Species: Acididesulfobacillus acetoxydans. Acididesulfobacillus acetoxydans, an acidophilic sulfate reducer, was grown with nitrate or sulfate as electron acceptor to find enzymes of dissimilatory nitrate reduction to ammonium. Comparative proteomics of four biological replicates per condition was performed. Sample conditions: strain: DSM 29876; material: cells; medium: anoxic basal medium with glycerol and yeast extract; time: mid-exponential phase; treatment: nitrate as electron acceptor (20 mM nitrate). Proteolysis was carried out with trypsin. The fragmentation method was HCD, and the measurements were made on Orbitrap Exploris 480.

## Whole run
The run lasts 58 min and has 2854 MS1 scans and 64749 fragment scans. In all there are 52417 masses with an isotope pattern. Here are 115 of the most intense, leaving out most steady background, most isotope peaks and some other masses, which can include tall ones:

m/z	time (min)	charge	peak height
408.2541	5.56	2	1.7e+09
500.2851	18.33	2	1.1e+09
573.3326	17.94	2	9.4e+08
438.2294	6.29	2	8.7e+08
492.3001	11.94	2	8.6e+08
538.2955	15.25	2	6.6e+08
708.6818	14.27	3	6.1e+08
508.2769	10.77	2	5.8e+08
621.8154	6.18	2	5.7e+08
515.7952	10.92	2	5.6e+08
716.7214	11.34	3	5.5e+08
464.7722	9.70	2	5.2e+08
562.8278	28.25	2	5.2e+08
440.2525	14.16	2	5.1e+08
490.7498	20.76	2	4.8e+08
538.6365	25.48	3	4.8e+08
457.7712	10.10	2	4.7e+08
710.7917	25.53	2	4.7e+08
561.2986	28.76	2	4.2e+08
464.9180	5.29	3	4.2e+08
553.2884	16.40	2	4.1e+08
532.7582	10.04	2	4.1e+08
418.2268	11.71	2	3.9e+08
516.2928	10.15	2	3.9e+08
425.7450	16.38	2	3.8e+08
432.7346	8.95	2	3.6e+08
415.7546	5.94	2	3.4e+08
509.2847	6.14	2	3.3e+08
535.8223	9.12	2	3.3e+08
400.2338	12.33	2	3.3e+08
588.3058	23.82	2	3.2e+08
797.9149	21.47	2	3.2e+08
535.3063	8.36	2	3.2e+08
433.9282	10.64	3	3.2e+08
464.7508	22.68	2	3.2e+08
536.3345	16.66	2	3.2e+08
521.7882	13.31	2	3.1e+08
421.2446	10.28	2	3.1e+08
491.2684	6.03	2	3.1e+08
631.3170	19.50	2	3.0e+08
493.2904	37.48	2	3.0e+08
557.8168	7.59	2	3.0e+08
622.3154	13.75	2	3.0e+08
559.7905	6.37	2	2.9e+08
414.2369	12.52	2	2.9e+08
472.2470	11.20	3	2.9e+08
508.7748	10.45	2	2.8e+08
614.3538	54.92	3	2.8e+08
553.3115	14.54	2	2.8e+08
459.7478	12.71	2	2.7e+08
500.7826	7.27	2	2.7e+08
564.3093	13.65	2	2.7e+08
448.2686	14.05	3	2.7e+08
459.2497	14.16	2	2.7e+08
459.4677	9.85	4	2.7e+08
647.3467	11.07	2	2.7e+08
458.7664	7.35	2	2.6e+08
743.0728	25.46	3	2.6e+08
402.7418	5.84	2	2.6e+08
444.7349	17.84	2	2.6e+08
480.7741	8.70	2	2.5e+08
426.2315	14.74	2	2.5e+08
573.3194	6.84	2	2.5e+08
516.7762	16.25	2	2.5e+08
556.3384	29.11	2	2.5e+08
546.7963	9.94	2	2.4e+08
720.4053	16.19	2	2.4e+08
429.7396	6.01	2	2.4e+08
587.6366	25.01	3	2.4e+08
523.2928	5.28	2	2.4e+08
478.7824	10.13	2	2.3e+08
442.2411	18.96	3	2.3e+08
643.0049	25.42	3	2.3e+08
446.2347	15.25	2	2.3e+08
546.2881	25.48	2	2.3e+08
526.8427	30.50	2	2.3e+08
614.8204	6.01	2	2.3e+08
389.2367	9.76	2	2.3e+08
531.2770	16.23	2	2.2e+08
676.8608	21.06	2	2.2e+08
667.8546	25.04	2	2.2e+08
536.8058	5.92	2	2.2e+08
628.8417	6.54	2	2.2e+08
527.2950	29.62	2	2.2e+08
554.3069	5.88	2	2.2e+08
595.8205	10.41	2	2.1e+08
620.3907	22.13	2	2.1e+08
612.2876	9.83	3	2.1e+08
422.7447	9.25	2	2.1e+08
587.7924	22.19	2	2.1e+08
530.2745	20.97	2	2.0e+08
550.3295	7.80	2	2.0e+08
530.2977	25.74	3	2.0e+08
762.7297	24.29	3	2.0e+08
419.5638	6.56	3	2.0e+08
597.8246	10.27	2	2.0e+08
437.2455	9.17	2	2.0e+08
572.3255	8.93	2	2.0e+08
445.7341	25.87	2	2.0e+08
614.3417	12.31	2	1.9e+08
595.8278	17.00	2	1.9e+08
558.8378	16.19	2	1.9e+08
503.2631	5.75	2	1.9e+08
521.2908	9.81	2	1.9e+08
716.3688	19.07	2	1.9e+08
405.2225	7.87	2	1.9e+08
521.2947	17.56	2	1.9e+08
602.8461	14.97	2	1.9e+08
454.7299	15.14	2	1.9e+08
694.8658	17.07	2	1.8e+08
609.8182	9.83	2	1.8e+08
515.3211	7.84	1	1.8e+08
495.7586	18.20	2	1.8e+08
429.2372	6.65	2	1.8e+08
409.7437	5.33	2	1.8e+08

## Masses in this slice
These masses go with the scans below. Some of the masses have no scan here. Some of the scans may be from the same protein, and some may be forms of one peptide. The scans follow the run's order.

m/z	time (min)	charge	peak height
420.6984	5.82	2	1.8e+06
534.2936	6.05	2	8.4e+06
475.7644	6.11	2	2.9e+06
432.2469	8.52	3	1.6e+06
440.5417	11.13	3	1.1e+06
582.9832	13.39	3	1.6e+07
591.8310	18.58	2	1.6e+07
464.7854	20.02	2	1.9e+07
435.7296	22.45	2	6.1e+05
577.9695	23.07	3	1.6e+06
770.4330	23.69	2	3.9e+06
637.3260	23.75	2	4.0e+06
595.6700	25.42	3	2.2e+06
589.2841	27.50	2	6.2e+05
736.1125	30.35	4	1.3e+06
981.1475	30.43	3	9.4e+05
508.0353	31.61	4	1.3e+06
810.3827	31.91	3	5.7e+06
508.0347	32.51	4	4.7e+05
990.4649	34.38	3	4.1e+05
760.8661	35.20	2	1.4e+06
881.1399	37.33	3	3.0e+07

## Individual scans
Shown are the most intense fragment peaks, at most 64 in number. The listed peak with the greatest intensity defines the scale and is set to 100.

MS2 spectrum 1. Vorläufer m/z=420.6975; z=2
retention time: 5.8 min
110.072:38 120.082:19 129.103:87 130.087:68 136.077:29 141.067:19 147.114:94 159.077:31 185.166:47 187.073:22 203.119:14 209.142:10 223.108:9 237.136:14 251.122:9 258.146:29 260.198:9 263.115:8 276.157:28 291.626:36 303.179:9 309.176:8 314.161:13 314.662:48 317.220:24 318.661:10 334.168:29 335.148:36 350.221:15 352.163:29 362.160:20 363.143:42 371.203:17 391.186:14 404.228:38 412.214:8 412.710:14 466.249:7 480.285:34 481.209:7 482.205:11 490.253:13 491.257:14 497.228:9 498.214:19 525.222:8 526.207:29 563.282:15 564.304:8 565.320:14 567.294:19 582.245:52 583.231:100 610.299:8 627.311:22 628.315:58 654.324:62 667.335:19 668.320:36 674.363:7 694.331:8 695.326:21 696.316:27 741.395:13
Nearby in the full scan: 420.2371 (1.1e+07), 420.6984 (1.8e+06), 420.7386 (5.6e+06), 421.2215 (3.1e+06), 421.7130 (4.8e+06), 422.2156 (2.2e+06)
Peak identities: y3 +AGR 303.179, y4 +T 404.228, y5 +Y 567.294, y6 +S 654.324, b2 +GE 187.073, y6-18^2+ 318.661, a2 159.077, imm(Y) 136.077
Peptide call: GESYTAGR, probability 0.90

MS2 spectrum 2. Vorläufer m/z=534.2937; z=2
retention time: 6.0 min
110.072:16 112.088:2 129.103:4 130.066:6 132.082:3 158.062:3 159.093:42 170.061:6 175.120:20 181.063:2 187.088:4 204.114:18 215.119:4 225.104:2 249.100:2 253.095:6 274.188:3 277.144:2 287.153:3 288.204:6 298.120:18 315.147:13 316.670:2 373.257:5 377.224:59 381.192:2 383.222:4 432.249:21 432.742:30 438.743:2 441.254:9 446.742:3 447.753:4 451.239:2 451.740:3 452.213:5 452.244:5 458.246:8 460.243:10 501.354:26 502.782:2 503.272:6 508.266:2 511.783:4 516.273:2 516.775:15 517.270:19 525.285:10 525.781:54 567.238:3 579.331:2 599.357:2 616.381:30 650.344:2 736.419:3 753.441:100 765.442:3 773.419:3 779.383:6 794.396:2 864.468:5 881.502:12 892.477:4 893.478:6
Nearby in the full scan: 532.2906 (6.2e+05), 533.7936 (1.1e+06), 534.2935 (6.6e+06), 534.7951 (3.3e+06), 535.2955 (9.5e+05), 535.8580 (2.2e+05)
Peak identities: y1 +R 175.120, y2 +V 274.188, y3 +V 373.257, y4 +K 501.354, y5 +D 616.381, y6 +H 753.441, y6^2+ 377.224, y7 +Q 881.502, y7^2+ 441.254, b2 +WQ 315.147, b4 +HD 567.238, b6 +KV 794.396, y5-17 599.357, y6-17 736.419, y7-17 864.468, y7-18^2+ 432.249, y7-17^2+ 432.742, b2-17 298.120, a2 287.153, prec-18^2+ 525.285, prec-17^2+ 525.781, internal HD 253.095, internal HDK 381.192, imm(H) 110.072, imm(R-17) 112.088, imm(W) 159.093
Peptide call: WQHDKVVR, probability 0.99

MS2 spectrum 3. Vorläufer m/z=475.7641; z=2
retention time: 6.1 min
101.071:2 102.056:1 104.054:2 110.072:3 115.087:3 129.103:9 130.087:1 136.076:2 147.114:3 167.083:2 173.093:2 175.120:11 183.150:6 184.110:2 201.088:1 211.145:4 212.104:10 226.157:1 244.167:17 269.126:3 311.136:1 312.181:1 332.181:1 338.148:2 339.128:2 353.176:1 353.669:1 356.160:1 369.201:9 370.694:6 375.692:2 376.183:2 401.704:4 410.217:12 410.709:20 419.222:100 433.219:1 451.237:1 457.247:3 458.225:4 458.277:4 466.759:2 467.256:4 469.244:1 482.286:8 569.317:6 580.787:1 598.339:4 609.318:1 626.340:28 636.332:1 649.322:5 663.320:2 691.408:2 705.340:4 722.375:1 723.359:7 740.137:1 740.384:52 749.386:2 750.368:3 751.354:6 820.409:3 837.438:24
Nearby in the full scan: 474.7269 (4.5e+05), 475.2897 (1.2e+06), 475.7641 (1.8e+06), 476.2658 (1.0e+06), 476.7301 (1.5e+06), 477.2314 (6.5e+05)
Peak identities: y1 +R 175.120, y2 +H 312.181, y3 +G 369.201, y4 +I 482.286, y5 +S 569.317, y6 +G 626.340, y7 +N 740.384, y7^2+ 370.694, y8 +P 837.438, y8^2+ 419.222, b2 +IP 211.145, b5 +NGS 469.244, y6-17 609.318, y7-18 722.375, y7-17 723.359, y8-17 820.409, y8-18^2+ 410.217, y8-17^2+ 410.709, b5-18 451.237, a2 183.150, prec-18^2+ 466.759, prec-17^2+ 467.256, internal PN-28 184.110, internal PN 212.104, internal PNG 269.126, internal PNGS 356.160, imm(H) 110.072
Peptide call: IPNGSIGHR, probability 0.99

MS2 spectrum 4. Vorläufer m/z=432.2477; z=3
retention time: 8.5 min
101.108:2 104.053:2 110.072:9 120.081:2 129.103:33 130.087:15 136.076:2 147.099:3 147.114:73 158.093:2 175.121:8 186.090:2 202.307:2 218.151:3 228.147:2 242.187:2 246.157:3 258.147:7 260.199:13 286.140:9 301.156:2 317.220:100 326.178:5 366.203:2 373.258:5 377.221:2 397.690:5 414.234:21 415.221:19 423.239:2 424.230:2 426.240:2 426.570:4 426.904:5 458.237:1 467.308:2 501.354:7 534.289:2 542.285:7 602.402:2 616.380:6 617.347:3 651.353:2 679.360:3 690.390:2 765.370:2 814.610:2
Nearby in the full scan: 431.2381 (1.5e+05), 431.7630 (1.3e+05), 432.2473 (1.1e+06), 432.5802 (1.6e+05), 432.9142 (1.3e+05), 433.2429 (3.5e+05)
Against scan 2, the neutral mass is about 227.15 Da heavier. The peaks in common include scan 2's y1, y3, y4, y5 and y6^2+. Moved by the same mass: that scan's b2 to 542.285 (b4 here).
Peak identities: y1 +R 175.121, y3 +VV 373.258, y4 +K 501.354, y5 +D 616.380, y6^2+ +H 377.221, y8^2+ +WQ 534.289, b2 +AR 228.147, b4 +WQ 542.285, b6^2+ +HD 397.690, y1-17 158.093, prec-18^3+ 426.240, prec-17^3+ 426.570, imm(K) 101.108, imm(H) 110.072, prec-17^3+ M+1 426.904
Peptide call: ARWQHDKVVR, probability 0.90

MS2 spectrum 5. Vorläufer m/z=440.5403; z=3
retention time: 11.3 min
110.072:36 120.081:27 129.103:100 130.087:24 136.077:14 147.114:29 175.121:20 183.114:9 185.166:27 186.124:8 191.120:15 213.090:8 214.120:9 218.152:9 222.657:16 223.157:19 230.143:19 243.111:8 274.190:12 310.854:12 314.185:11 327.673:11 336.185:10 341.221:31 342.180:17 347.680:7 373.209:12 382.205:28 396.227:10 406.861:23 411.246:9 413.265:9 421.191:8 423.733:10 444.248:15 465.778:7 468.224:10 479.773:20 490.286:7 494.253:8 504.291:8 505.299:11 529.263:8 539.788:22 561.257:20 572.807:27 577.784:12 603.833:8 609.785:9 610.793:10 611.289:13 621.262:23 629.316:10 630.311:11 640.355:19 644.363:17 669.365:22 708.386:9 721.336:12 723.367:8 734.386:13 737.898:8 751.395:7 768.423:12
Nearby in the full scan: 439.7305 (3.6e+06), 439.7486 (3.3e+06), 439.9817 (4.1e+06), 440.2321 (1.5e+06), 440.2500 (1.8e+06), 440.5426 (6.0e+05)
Peak identities: y1 +R 175.121, y2 +V 274.190, y7^2+ 468.224, y9^2+ +DA 561.257, y10^2+ +P 609.785, y10^3+ 406.861, y6-64 734.386, y10-64^2+ 577.784, imm(H) 110.072, imm(F) 120.081
Peptide call: TPDAHFM[Oxidation]TEVR, probability 0.90

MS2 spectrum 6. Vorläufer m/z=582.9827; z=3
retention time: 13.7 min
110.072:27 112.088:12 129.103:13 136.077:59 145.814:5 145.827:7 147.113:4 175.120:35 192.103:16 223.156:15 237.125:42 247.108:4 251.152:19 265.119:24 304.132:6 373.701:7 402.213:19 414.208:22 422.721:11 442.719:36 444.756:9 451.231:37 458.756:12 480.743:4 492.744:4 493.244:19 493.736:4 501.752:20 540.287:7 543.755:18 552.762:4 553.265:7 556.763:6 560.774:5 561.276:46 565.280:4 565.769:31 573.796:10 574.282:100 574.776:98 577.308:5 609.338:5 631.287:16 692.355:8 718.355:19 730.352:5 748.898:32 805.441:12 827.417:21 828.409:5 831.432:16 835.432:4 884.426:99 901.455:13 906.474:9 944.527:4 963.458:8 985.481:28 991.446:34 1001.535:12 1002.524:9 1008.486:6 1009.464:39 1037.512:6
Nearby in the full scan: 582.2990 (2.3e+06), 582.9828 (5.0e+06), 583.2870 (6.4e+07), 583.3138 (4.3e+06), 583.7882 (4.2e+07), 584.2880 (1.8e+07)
Peak identities: y1 +K 147.113, y6 718.355, y7 +L 831.432, y8 +L 944.527, y9 +G 1001.535, y13^2+ 692.355, y14^2+ +L 748.898, y15^2+ +L 805.441, b2 +HL 251.152, b6 609.338, b7^2+ +H 373.701, b8^2+ +G 402.213, b9^2+ +L 458.756, y1-18 129.103, a2 223.156, prec-17^3+ 577.308, imm(H) 110.072, imm(R-17) 112.088
Peptide call: HLLGTSHGLLGNDREK, probability 0.99

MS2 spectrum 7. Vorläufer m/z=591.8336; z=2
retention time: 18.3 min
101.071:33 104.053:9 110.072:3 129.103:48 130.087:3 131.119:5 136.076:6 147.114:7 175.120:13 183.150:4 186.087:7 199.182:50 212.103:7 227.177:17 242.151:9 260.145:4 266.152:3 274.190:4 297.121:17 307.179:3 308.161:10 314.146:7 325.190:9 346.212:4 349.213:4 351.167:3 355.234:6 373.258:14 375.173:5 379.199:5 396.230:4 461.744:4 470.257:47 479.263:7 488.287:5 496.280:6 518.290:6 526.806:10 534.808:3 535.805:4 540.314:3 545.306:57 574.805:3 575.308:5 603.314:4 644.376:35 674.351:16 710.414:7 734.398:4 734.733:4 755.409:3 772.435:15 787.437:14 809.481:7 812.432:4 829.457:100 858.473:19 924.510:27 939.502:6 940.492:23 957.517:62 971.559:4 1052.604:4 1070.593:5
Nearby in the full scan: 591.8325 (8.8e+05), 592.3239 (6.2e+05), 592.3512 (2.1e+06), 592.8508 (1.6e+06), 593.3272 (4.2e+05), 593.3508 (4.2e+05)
Peak identities: y1 +K 147.114, y3 +AQ 346.212, y5 +QE 603.314, y6 +A 674.351, y7 +L 787.437, y8 +A 858.473, y9 +L 971.559, y10^2+ +P 534.808, b2 +NP 212.103, b3 +L 325.190, b4 +A 396.230, y1-18 129.103, y1-17 130.087, b3-18 307.179, b3-17 308.161, b4-17 379.199, imm(Q) 101.071
Peptide call: NPLALAQEAQK, probability 0.90

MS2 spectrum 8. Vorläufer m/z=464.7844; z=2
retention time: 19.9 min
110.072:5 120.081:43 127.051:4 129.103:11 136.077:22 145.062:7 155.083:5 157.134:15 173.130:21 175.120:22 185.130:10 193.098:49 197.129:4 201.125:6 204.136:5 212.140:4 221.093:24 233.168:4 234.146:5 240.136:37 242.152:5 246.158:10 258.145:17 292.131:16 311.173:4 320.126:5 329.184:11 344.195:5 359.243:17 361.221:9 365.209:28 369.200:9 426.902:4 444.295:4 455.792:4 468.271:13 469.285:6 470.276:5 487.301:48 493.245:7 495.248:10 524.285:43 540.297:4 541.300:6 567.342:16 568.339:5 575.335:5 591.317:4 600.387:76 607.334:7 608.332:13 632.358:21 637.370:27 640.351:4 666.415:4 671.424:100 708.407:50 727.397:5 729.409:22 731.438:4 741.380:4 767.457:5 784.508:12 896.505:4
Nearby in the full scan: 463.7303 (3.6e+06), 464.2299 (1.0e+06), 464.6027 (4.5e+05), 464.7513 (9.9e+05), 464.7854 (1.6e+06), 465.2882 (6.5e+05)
Peak identities: y1 +R 175.120, y2 +A 246.158, y3 +I 359.243, y4 +Q 487.301, y5 +L 600.387, y6 +A 671.424, y7 +L 784.508, b2 +GS 145.062, b3 +L 258.145, b4 +A 329.184, y4-17 470.276, b2-18 127.051, b3-18 240.136, b4-18 311.173
Peptide call: GSLALQIAR, probability 0.99
Likely also present: GYALYSVR, charge 2, m/z 464.75; its peaks: b2 221.093, b3 292.131, y3 361.221, y4 524.285, y5 637.370, y6 708.407

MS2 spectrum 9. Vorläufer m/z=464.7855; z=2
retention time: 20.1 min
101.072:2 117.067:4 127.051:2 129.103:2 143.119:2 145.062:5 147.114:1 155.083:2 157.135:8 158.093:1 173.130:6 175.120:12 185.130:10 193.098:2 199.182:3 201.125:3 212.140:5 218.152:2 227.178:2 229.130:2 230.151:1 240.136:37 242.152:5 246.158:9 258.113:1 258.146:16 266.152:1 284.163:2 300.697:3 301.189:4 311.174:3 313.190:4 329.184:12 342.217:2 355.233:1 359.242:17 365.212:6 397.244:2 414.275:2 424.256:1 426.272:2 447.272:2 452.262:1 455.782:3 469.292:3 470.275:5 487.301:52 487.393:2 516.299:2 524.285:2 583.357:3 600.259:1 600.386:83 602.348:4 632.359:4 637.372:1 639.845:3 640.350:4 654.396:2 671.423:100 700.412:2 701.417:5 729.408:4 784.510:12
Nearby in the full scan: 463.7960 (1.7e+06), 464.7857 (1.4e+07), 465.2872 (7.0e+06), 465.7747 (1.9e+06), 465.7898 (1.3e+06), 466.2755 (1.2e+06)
Same precursor as scan 8 and at about the same time. Recurring here: scan 8's b4, y1, y2, y3, y4, y5, y6 and y7.
Peak identities: y1 +R 175.120, y2 +A 246.158, y3 +I 359.242, y4 +Q 487.301, y5 +L 600.386, y5^2+ 300.697, y6 +A 671.423, y7 +L 784.510, b2 +GS 145.062, b3 +L 258.146, b4 +A 329.184, y1-17 158.093, y2-17 229.130, y3-17 342.217, y4-18 469.292, y4-17 470.275, y5-17 583.357, y6-17 654.396, b2-18 127.051, b3-18 240.136, b4-18 311.174, b5-18 424.256, a2 117.067, a3 230.151, a4 301.189, prec-18^2+ 455.782, internal LA-28 157.135, internal SL-28 173.130, internal LA 185.130, internal SL 201.125, internal LQ 242.152, internal ALQ 313.190, internal LQI 355.233, internal LALQ 426.272, imm(Q) 101.072
Peptide call: GSLALQIAR, probability 0.99

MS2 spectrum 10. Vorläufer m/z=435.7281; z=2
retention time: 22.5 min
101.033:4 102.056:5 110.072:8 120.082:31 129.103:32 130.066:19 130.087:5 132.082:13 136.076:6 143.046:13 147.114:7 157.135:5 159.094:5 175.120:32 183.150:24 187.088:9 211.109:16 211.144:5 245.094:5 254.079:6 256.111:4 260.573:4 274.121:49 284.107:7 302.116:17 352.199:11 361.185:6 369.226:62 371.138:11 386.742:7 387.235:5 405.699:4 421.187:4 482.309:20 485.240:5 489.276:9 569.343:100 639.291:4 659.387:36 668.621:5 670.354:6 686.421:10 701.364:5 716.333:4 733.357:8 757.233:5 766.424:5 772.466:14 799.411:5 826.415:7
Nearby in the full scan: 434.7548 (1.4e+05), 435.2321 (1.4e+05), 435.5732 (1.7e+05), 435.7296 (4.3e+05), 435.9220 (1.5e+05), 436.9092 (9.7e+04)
Peak identities: y1 +R 175.120, y3 +PP 369.226, y4 +L 482.309, y5 +S 569.343, b2 +DW 302.116, y3-17 352.199, b2-18 284.107, b3-18 371.138, a2 274.121, internal LP-28 183.150, internal LP 211.144, imm(W) 159.094
Peptide call: DWSLPPR, probability 0.95

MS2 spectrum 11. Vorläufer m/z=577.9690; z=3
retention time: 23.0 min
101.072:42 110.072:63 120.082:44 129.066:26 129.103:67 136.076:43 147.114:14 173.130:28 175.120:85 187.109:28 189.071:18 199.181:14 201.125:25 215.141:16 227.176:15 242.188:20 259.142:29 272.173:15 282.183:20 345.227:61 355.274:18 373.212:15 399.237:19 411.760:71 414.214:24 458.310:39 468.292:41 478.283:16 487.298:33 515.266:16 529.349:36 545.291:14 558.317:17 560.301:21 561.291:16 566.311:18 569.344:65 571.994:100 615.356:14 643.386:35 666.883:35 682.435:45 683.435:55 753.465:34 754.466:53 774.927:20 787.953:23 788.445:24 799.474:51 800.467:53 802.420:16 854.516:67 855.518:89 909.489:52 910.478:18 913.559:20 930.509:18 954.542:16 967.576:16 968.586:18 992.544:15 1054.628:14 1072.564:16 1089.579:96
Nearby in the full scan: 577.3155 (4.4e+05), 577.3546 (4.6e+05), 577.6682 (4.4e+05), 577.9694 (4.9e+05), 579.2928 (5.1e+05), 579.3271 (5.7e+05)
Peak identities: y1 +R 175.120, y3 +AV 345.227, y4 +L 458.310, y5 +A 529.349, y6 +N 643.386, y10 1089.579, y10^2+ 545.291, y14^2+ 802.420, b2 +GA 129.066, a2 101.072, internal YLH 414.214, internal TYLH 515.266, imm(H) 110.072, imm(Y) 136.076
Peptide call: GATYLHPADYNALAVR, probability 0.90
Likely also present: VSITAITPVPR, charge 2, m/z 577.35; its peaks: b2 187.109, y2 272.173, y4 468.292, y5 569.344, y7 753.465, y8 854.516, y10 1054.628

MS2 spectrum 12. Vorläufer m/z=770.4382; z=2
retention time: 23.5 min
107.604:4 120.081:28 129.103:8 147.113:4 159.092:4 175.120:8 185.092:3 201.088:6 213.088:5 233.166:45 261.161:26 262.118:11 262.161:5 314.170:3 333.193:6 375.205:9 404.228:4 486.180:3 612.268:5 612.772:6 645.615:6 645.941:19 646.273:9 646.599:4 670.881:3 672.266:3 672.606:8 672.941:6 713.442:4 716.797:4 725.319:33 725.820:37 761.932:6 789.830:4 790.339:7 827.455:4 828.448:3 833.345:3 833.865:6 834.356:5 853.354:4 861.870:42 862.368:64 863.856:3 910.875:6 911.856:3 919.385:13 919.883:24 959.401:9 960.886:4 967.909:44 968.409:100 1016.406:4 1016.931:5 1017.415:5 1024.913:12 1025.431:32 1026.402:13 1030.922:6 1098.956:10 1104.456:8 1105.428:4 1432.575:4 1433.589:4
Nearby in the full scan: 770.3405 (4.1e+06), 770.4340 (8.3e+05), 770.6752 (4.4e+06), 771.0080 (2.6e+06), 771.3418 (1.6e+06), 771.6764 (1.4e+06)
Peak identities: y1 +K 147.113, y2 +W 333.193, y3 +A 404.228, y6 +PVL 713.442, b2 +EA 201.088, b3 +I 314.170, y1-18 129.103, prec-17^2+ 761.932, imm(W) 159.092
Peptide call: EAIEAAKNPVLAWK, probability 0.90

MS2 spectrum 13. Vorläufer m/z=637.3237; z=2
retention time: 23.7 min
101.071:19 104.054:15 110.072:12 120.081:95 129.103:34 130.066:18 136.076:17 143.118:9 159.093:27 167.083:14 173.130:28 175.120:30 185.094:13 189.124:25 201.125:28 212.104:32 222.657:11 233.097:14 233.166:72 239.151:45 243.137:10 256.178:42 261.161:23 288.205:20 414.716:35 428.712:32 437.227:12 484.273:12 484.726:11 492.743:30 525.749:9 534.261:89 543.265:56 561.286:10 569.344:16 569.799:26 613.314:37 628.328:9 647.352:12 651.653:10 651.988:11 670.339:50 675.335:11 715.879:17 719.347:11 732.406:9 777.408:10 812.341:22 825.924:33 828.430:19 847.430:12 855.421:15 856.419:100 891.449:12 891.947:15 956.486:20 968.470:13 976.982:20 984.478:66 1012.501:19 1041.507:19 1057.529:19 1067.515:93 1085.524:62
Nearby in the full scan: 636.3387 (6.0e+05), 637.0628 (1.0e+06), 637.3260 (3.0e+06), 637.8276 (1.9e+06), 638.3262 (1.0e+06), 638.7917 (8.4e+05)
Peak identities: y2 +VA 189.124, b2 +VR 256.178, b4 +PM 484.273, b5 +E 613.314, b6 +G 670.339, b7 +W 856.419, b7^2+ 428.712, b8 +Q 984.478, b8^2+ 492.743, b9 +T 1085.524, b9^2+ 543.265, b2-17 239.151, b9-18 1067.515, b9-18^2+ 534.261, a8 956.486, a9 1057.529, internal TV-28 173.130, internal TV 201.125, imm(Q) 101.071, imm(M) 104.054, imm(W) 159.093
Peptide call: VRPMEGWQTVA, probability 0.99

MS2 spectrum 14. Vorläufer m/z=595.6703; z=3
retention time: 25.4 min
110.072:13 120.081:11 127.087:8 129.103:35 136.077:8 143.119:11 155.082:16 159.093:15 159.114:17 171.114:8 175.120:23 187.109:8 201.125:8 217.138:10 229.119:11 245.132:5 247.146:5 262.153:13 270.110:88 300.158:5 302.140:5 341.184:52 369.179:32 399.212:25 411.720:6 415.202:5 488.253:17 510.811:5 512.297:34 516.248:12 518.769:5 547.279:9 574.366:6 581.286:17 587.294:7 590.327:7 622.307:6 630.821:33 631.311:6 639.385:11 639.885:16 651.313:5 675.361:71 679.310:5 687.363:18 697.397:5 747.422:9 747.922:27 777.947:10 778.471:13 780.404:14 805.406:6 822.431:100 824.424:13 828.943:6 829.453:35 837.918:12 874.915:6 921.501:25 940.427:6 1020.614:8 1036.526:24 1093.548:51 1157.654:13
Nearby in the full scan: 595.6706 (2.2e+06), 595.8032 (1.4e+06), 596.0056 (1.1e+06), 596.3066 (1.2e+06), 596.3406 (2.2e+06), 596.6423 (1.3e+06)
Peak identities: y1 +R 175.120, y10^2+ 639.385, y12^2+ +TD 747.422, y13^2+ +Y 828.943, imm(H) 110.072, imm(Y) 136.077, y10^2+ M+1 639.885
Peptide call: KYTDMPHLLLLERR, probability 0.90

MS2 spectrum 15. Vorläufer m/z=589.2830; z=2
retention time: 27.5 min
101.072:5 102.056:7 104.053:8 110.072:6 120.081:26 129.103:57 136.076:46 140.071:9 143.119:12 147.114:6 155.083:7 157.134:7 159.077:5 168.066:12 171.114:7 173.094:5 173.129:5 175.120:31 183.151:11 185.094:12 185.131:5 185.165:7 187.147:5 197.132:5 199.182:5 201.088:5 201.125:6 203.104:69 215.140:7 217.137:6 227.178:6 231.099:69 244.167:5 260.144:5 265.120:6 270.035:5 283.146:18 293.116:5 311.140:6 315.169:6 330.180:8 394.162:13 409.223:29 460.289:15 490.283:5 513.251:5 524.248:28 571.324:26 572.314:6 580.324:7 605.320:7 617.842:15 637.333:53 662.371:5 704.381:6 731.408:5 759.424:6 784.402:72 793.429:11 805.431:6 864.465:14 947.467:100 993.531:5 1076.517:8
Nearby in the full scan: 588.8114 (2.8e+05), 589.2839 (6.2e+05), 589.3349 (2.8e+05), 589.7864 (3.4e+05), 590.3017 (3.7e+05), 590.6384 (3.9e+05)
Peak identities: y1 +R 175.120, y3 +YA 409.223, y4 +D 524.248, y5 +L 637.333, y6 +F 784.402, y7 +Y 947.467, y8 +E 1076.517, b2 +TE 231.099, b3 +Y 394.162, a2 203.104, internal EY-28 265.120, internal YF-28 283.146, internal EY 293.116, internal YF 311.140, imm(E) 102.056, imm(F) 120.081, imm(Y) 136.076
Peptide call: TEYFLDYAR, probability 0.99

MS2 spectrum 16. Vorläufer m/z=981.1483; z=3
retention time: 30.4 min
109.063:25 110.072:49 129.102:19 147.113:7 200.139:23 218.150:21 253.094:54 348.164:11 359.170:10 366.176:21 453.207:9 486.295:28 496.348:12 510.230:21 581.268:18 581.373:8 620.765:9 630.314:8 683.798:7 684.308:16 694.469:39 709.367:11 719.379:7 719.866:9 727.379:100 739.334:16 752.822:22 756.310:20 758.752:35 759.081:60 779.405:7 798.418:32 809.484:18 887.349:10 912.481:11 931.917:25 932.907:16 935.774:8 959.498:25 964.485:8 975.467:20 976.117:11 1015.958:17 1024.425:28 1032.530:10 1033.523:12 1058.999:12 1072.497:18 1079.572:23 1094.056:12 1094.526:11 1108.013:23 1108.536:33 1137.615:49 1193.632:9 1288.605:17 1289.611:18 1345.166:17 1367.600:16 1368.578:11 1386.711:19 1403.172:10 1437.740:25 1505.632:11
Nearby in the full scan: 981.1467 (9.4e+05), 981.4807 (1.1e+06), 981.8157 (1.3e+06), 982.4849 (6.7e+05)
Peak identities: y1 +K 147.113, y2 +A 218.150, y5 +PWE 630.314, y6 +P 727.379, y7 +A 798.418, y10 +PAI 1079.572, y11 +N 1193.632, y13 +PF 1437.740, y13^2+ 719.379, y17^2+ 959.498, y23^2+ 1288.605, y24^2+ +L 1345.166, b2 +HD 253.094, b3 +L 366.176, b4 +S 453.207, b7 +STD 756.310, b8 +M 887.349, b9 +H 1024.425, b12 +PFV 1367.600, b12^2+ 684.308, b13^2+ +H 752.822, b16^2+ +PFN 931.917, b18^2+ +PA 1015.958, b19^2+ +I 1072.497, b20^2+ +A 1108.013, y1-18 129.102, y2-18 200.139, y6-18 709.367, y14-17^2+ 779.405, b3-18 348.164, b23-17^2+ 1289.611, prec-17^3+ 975.467, internal PFN 359.170, internal PPWE 510.230, internal PPWEA 581.268, imm(H) 110.072
Peptide call: HDLSSTDMHPFVHPFNPAIAPPWEAK, probability 0.99

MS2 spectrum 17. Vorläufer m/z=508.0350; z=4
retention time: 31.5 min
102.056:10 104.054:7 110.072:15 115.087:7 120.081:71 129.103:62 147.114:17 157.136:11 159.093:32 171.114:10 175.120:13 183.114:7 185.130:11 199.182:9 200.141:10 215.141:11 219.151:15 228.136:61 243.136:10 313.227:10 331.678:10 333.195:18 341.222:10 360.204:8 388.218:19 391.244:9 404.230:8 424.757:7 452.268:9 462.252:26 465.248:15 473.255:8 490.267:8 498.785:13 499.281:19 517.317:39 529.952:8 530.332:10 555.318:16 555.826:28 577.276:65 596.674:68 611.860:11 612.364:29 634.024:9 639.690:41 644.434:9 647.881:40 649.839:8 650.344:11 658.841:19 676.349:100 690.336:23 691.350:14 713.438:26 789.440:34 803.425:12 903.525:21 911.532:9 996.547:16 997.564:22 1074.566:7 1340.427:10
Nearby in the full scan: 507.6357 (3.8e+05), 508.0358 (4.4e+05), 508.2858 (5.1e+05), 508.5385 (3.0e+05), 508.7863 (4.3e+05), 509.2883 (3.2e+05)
Compared with scan 12, the neutral mass is about 489.25 Da heavier. The peaks in common include that scan's y1, y2, y3 and y6. Shifted by that mass: that scan's b2 to 690.336 (b5 here), b3 to 803.425 (b6 here).
Peak identities: y1 +K 147.114, y2 +W 333.195, y3 +A 404.230, y4 +L 517.317, y6 +PV 713.438, b3 +FWR 490.267, b5 +EA 690.336, b6 +I 803.425, b11^2+ 658.841, y1-18 129.103, b11-18^2+ 649.839, b11-17^2+ 650.344, imm(E) 102.056, imm(F) 120.081, imm(W) 159.093
Peptide call: FWREAIEAAKNPVLAWK, probability 0.90
Likely also present: GGLLVDVGMR, charge 2, m/z 508.79; its peaks: y1 175.120, b3 228.136, b4 341.222, y4 462.252, b6 555.318, y5 577.276, y6 676.349

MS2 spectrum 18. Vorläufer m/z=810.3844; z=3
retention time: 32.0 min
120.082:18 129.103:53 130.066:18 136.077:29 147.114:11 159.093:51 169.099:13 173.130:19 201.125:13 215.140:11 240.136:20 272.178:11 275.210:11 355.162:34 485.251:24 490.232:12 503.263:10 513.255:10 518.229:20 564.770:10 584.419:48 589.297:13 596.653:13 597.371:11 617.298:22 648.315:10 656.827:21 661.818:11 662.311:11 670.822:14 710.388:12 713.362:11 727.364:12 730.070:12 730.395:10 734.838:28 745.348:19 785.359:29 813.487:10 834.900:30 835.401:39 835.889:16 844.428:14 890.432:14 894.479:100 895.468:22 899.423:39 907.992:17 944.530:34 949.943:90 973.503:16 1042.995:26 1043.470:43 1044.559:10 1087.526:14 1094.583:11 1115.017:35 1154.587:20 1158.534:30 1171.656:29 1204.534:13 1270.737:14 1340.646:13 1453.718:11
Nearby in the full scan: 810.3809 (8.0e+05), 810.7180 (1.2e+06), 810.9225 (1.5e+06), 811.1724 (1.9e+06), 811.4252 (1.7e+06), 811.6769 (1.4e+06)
Peak identities: y3 +FYR 485.251, y8^2+ 564.770, y11^2+ +PQD 734.838, y12^2+ +T 785.359, y13^2+ +V 834.900, y14^2+ +E 899.423, y15^2+ +T 949.943, y16^2+ +W 1042.995, y18^2+ +GS 1115.017, y19^2+ +S 1158.534, b2 +LS 201.125, y14-18^2+ 890.432, b3-18 240.136, b5-18 513.255, a2 173.130, imm(F) 120.082, imm(Y) 136.077, imm(W) 159.093, y13^2+ M+1 835.401
Peptide call: LSGSWTEVTPQDRGWEDFYR, probability 0.99
Likely also present: FKNKEQDYTWIPAADYVQVMNDPVLKK, charge 4, m/z 810.92; its peaks: y1 147.114, y2 275.210, y5 584.419, y7 813.487, y8 944.530, y10 1171.656, y11 1270.737, b10 1340.646, b11 1453.718

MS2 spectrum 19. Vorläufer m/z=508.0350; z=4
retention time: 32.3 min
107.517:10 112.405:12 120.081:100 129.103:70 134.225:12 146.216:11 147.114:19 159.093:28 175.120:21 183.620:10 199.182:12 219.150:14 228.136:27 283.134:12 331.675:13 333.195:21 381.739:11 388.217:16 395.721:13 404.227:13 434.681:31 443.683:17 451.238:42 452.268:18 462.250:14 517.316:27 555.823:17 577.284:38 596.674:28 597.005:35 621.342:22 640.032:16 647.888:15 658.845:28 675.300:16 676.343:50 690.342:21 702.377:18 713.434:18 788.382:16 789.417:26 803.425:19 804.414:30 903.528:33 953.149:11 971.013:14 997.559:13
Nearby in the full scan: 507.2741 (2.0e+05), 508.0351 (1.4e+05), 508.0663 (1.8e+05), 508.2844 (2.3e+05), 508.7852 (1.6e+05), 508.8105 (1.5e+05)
The same precursor as scan 17. Recurring here: scan 17's b5, b6, b11^2+, y1, y2, y3, y4 and y6.
Peak identities: y1 +K 147.114, y2 +W 333.195, y3 +A 404.227, y4 +L 517.316, y6 +PV 713.434, b5 690.342, b6 +I 803.425, b11^2+ 658.845, y1-18 129.103, imm(F) 120.081, imm(W) 159.093
Peptide call: FWREAIEAAKNPVLAWK, probability 0.90

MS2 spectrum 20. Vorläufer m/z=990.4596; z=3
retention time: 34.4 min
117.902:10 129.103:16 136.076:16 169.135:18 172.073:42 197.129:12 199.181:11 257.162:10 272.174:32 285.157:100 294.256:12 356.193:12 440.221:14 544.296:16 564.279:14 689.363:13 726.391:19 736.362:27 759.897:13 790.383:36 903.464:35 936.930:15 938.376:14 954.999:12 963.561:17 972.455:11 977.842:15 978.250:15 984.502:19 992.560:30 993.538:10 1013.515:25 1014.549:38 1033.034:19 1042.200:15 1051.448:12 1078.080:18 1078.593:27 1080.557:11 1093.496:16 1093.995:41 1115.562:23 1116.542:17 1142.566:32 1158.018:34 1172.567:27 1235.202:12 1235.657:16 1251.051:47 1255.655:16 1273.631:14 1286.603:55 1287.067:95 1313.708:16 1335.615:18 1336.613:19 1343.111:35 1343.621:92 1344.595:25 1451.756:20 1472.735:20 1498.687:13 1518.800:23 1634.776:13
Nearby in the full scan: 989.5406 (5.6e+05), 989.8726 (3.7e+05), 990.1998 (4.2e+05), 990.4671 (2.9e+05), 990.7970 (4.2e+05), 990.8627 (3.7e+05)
Peak identities: y2 +PR 272.174, y4 +YE 564.279, y6 +PE 790.383, y7 +L 903.464, y9 +PD 1115.562, y10 +G 1172.567, y11 +T 1273.631, y13^2+ +PT 736.362, y14 +Y 1634.776, y16^2+ +TD[Cation:Na] 936.930, y17^2+ +A 972.455, y19^2+ +NQ 1093.496, y20^2+ +E 1158.018, y21^2+ +W 1251.051, y23^2+ +IA 1343.111, b2 +NG 172.073, b3 +I 285.157, b12 1335.615, b13 +Y 1498.687, a3 257.162, imm(Y) 136.076, b12 M+1 1336.613, y23^2+ M+1 1343.621
Peptide call: NGIIAWENQATDYPTTGPDLPEYEPR with a sodium ion in place of a proton (+21.982 Da); the site is not settled, probability 0.90

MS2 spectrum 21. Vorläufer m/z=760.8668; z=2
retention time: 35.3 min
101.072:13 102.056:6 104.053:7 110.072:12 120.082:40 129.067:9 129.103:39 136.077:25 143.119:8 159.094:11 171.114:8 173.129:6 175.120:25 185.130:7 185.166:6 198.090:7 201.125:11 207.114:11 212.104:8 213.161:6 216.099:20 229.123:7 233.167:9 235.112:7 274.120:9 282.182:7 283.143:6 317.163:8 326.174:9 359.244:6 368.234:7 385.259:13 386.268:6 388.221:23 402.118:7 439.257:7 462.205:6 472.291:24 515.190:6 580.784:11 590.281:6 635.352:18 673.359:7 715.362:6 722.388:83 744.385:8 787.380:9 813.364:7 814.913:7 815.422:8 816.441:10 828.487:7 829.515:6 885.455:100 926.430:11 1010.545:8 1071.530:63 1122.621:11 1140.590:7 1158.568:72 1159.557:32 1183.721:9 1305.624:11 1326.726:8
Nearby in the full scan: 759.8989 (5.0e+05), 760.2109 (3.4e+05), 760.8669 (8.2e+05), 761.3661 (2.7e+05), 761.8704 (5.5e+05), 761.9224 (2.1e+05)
Peak identities: y1 +R 175.120, y3 +PL 385.259, y4 +S 472.291, y5 +Y 635.352, y6 +S 722.388, y7 +Y 885.455, y8 +W 1071.530, y9 +S 1158.568, y10 +F 1305.624, b2 +GA 129.067, b3 +S 216.099, y3-17 368.234, b3-18 198.090, a2 101.072, internal SW 274.120, imm(F) 120.082, imm(Y) 136.077, imm(W) 159.094
Peptide call: GASFSWYSYSPLR, probability 0.99

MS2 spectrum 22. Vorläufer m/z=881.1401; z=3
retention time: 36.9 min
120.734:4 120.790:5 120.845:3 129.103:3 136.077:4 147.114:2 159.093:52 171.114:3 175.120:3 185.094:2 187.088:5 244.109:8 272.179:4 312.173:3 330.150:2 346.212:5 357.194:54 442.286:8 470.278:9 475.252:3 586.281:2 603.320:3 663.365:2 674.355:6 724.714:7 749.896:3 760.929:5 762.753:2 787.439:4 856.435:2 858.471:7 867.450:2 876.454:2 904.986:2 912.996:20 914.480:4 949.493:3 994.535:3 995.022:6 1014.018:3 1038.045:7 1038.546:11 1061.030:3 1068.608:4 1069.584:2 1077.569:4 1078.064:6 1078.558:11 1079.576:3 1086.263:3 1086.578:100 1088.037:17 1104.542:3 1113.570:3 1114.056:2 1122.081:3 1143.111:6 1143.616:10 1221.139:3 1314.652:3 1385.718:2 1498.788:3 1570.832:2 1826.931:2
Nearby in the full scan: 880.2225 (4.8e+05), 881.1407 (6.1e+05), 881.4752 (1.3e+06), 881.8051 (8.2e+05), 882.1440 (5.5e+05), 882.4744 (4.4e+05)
Against scan 7, this peptide measures about 1458.75 Da heavier. Recurring here: that scan's y1, y3, y5, y6, y7 and y8.
Peak identities: y1 +K 147.114, y3 +AQ 346.212, y4 +E 475.252, y5 +Q 603.320, y6 +A 674.355, y7 +L 787.439, y8 +A 858.471, y10 +PL 1068.608, y16^2+ 912.996, y17^2+ +Y 994.535, y18^2+ +S 1038.045, y19^2+ +P 1086.578, y20^2+ +L 1143.111, b2 +LG 171.114, b3 +W 357.194, b4 +L 470.278, b8 914.480, y1-18 129.103, y5-17 586.281, y19-18^2+ 1077.569, y19-17^2+ 1078.064, a4 442.286, internal PS 185.094, internal GW 244.109, imm(Y) 136.077, imm(W) 159.093, y18^2+ M+1 1038.546, y19-17^2+ M+1 1078.558, y20^2+ M+1 1143.616
Peptide call: LGWLPSYPQFNRNPLALAQEAQK, probability 0.99

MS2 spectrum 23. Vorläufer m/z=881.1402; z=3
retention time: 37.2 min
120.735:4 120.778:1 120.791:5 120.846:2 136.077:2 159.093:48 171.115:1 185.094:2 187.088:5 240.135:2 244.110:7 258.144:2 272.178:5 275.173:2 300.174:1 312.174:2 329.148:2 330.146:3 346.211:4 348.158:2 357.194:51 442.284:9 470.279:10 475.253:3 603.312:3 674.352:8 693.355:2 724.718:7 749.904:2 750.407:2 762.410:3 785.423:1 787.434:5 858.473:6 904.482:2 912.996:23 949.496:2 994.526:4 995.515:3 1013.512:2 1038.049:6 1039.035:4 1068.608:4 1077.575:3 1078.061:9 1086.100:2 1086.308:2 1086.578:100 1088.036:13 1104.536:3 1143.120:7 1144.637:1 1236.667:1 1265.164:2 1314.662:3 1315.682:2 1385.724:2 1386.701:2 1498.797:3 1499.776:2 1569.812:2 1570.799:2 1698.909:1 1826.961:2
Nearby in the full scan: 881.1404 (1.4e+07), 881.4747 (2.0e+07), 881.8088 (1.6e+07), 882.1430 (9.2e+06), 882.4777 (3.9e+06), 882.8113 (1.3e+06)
The same precursor as scan 22 and at about the same time. Shared peaks include that scan's y7, y8, y10, y16^2+, y17^2+, y18^2+, y19^2+ and y20^2+.
Peak identities: y2 +QK 275.173, y3 +A 346.211, y4 +E 475.253, y5 +Q 603.312, y6 +A 674.352, y7 +L 787.434, y8 +A 858.473, y10 +PL 1068.608, y16^2+ 912.996, y17^2+ +Y 994.526, y18^2+ +S 1038.049, y19^2+ +P 1086.578, y20^2+ +L 1143.120, y20^3+ 762.410, b2 +LG 171.115, b3 +W 357.194, b4 +L 470.279, y2-17 258.144, y16-17^2+ 904.482, y19-18^2+ 1077.575, y19-17^2+ 1078.061, a4 442.284, internal PS 185.094, internal GW 244.110, internal WL-28 272.178, internal WL 300.174, internal AQE 329.148, internal PSY-18 330.146, internal PSY 348.158, imm(Y) 136.077, imm(W) 159.093
Peptide call: LGWLPSYPQFNRNPLALAQEAQK, probability 0.99

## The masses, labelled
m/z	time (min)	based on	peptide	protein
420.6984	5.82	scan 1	GESYTAGR	nitrate reductase (quinone) (A0A8S0WF62)
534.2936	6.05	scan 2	WQHDKVVR	nitrate reductase (quinone) (A0A8S0WF62)
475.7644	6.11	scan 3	IPNGSIGHR	nitrate reductase (quinone) (A0A8S0WF62)
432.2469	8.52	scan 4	ARWQHDKVVR	nitrate reductase (quinone) (A0A8S0WF62)
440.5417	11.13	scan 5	TPDAHFM[Oxidation]TEVR	nitrate reductase (quinone) (A0A8S0WF62)
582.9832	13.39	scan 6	HLLGTSHGLLGNDREK	nitrate reductase (quinone) (A0A8S0WF62)
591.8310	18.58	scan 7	NPLALAQEAQK	nitrate reductase (quinone) (A0A8S0WF62)
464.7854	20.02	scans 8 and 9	GSLALQIAR	nitrate reductase (quinone) (A0A8S0WF62)
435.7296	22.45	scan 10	DWSLPPR	nitrate reductase (quinone) (A0A8S0WF62)
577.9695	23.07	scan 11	GATYLHPADYNALAVR	nitrate reductase (quinone) (A0A8S0WF62)
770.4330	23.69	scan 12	EAIEAAKNPVLAWK	nitrate reductase (quinone) (A0A8S0WF62)
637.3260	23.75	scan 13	VRPMEGWQTVA	nitrate reductase (quinone) (A0A8S0WF62)
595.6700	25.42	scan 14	KYTDMPHLLLLERR	nitrate reductase (quinone) (A0A8S0WF62)
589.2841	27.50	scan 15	TEYFLDYAR	nitrate reductase (quinone) (A0A8S0WF62)
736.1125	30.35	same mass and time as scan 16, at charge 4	HDLSSTDMHPFVHPFNPAIAPPWEAK	nitrate reductase (quinone) (A0A8S0WF62)
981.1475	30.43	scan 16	HDLSSTDMHPFVHPFNPAIAPPWEAK	nitrate reductase (quinone) (A0A8S0WF62)
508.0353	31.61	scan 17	FWREAIEAAKNPVLAWK	nitrate reductase (quinone) (A0A8S0WF62)
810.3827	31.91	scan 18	LSGSWTEVTPQDRGWEDFYR	nitrate reductase (quinone) (A0A8S0WF62)
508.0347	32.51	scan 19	FWREAIEAAKNPVLAWK	nitrate reductase (quinone) (A0A8S0WF62)
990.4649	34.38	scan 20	NGIIAWENQATDYPTTGPDLPEYEPR plus a sodium ion in place of a proton (+21.982 Da), site not determined	nitrate reductase (quinone) (A0A8S0WF62)
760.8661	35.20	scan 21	GASFSWYSYSPLR	nitrate reductase (quinone) (A0A8S0WF62)
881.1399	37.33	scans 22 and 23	LGWLPSYPQFNRNPLALAQEAQK	nitrate reductase (quinone) (A0A8S0WF62)

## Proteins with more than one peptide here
- Scans 1, 2, 3, 4, 5, 6, 7, 8, 9, 10, 11, 12, 13, 14, 15, 16, 17, 18, 19, 20, 21, 22 and 23: 20 peptides of nitrate reductase (quinone) (DEACI_1355, A0A8S0WF62). These scans cover residues 21-50, 69-94, 99-111, 124-140, 265-275, 327-357, 387-395, 505-513, 573-583, 587-593, 625-663, 723-738 and 785-810 of its 1228 residues.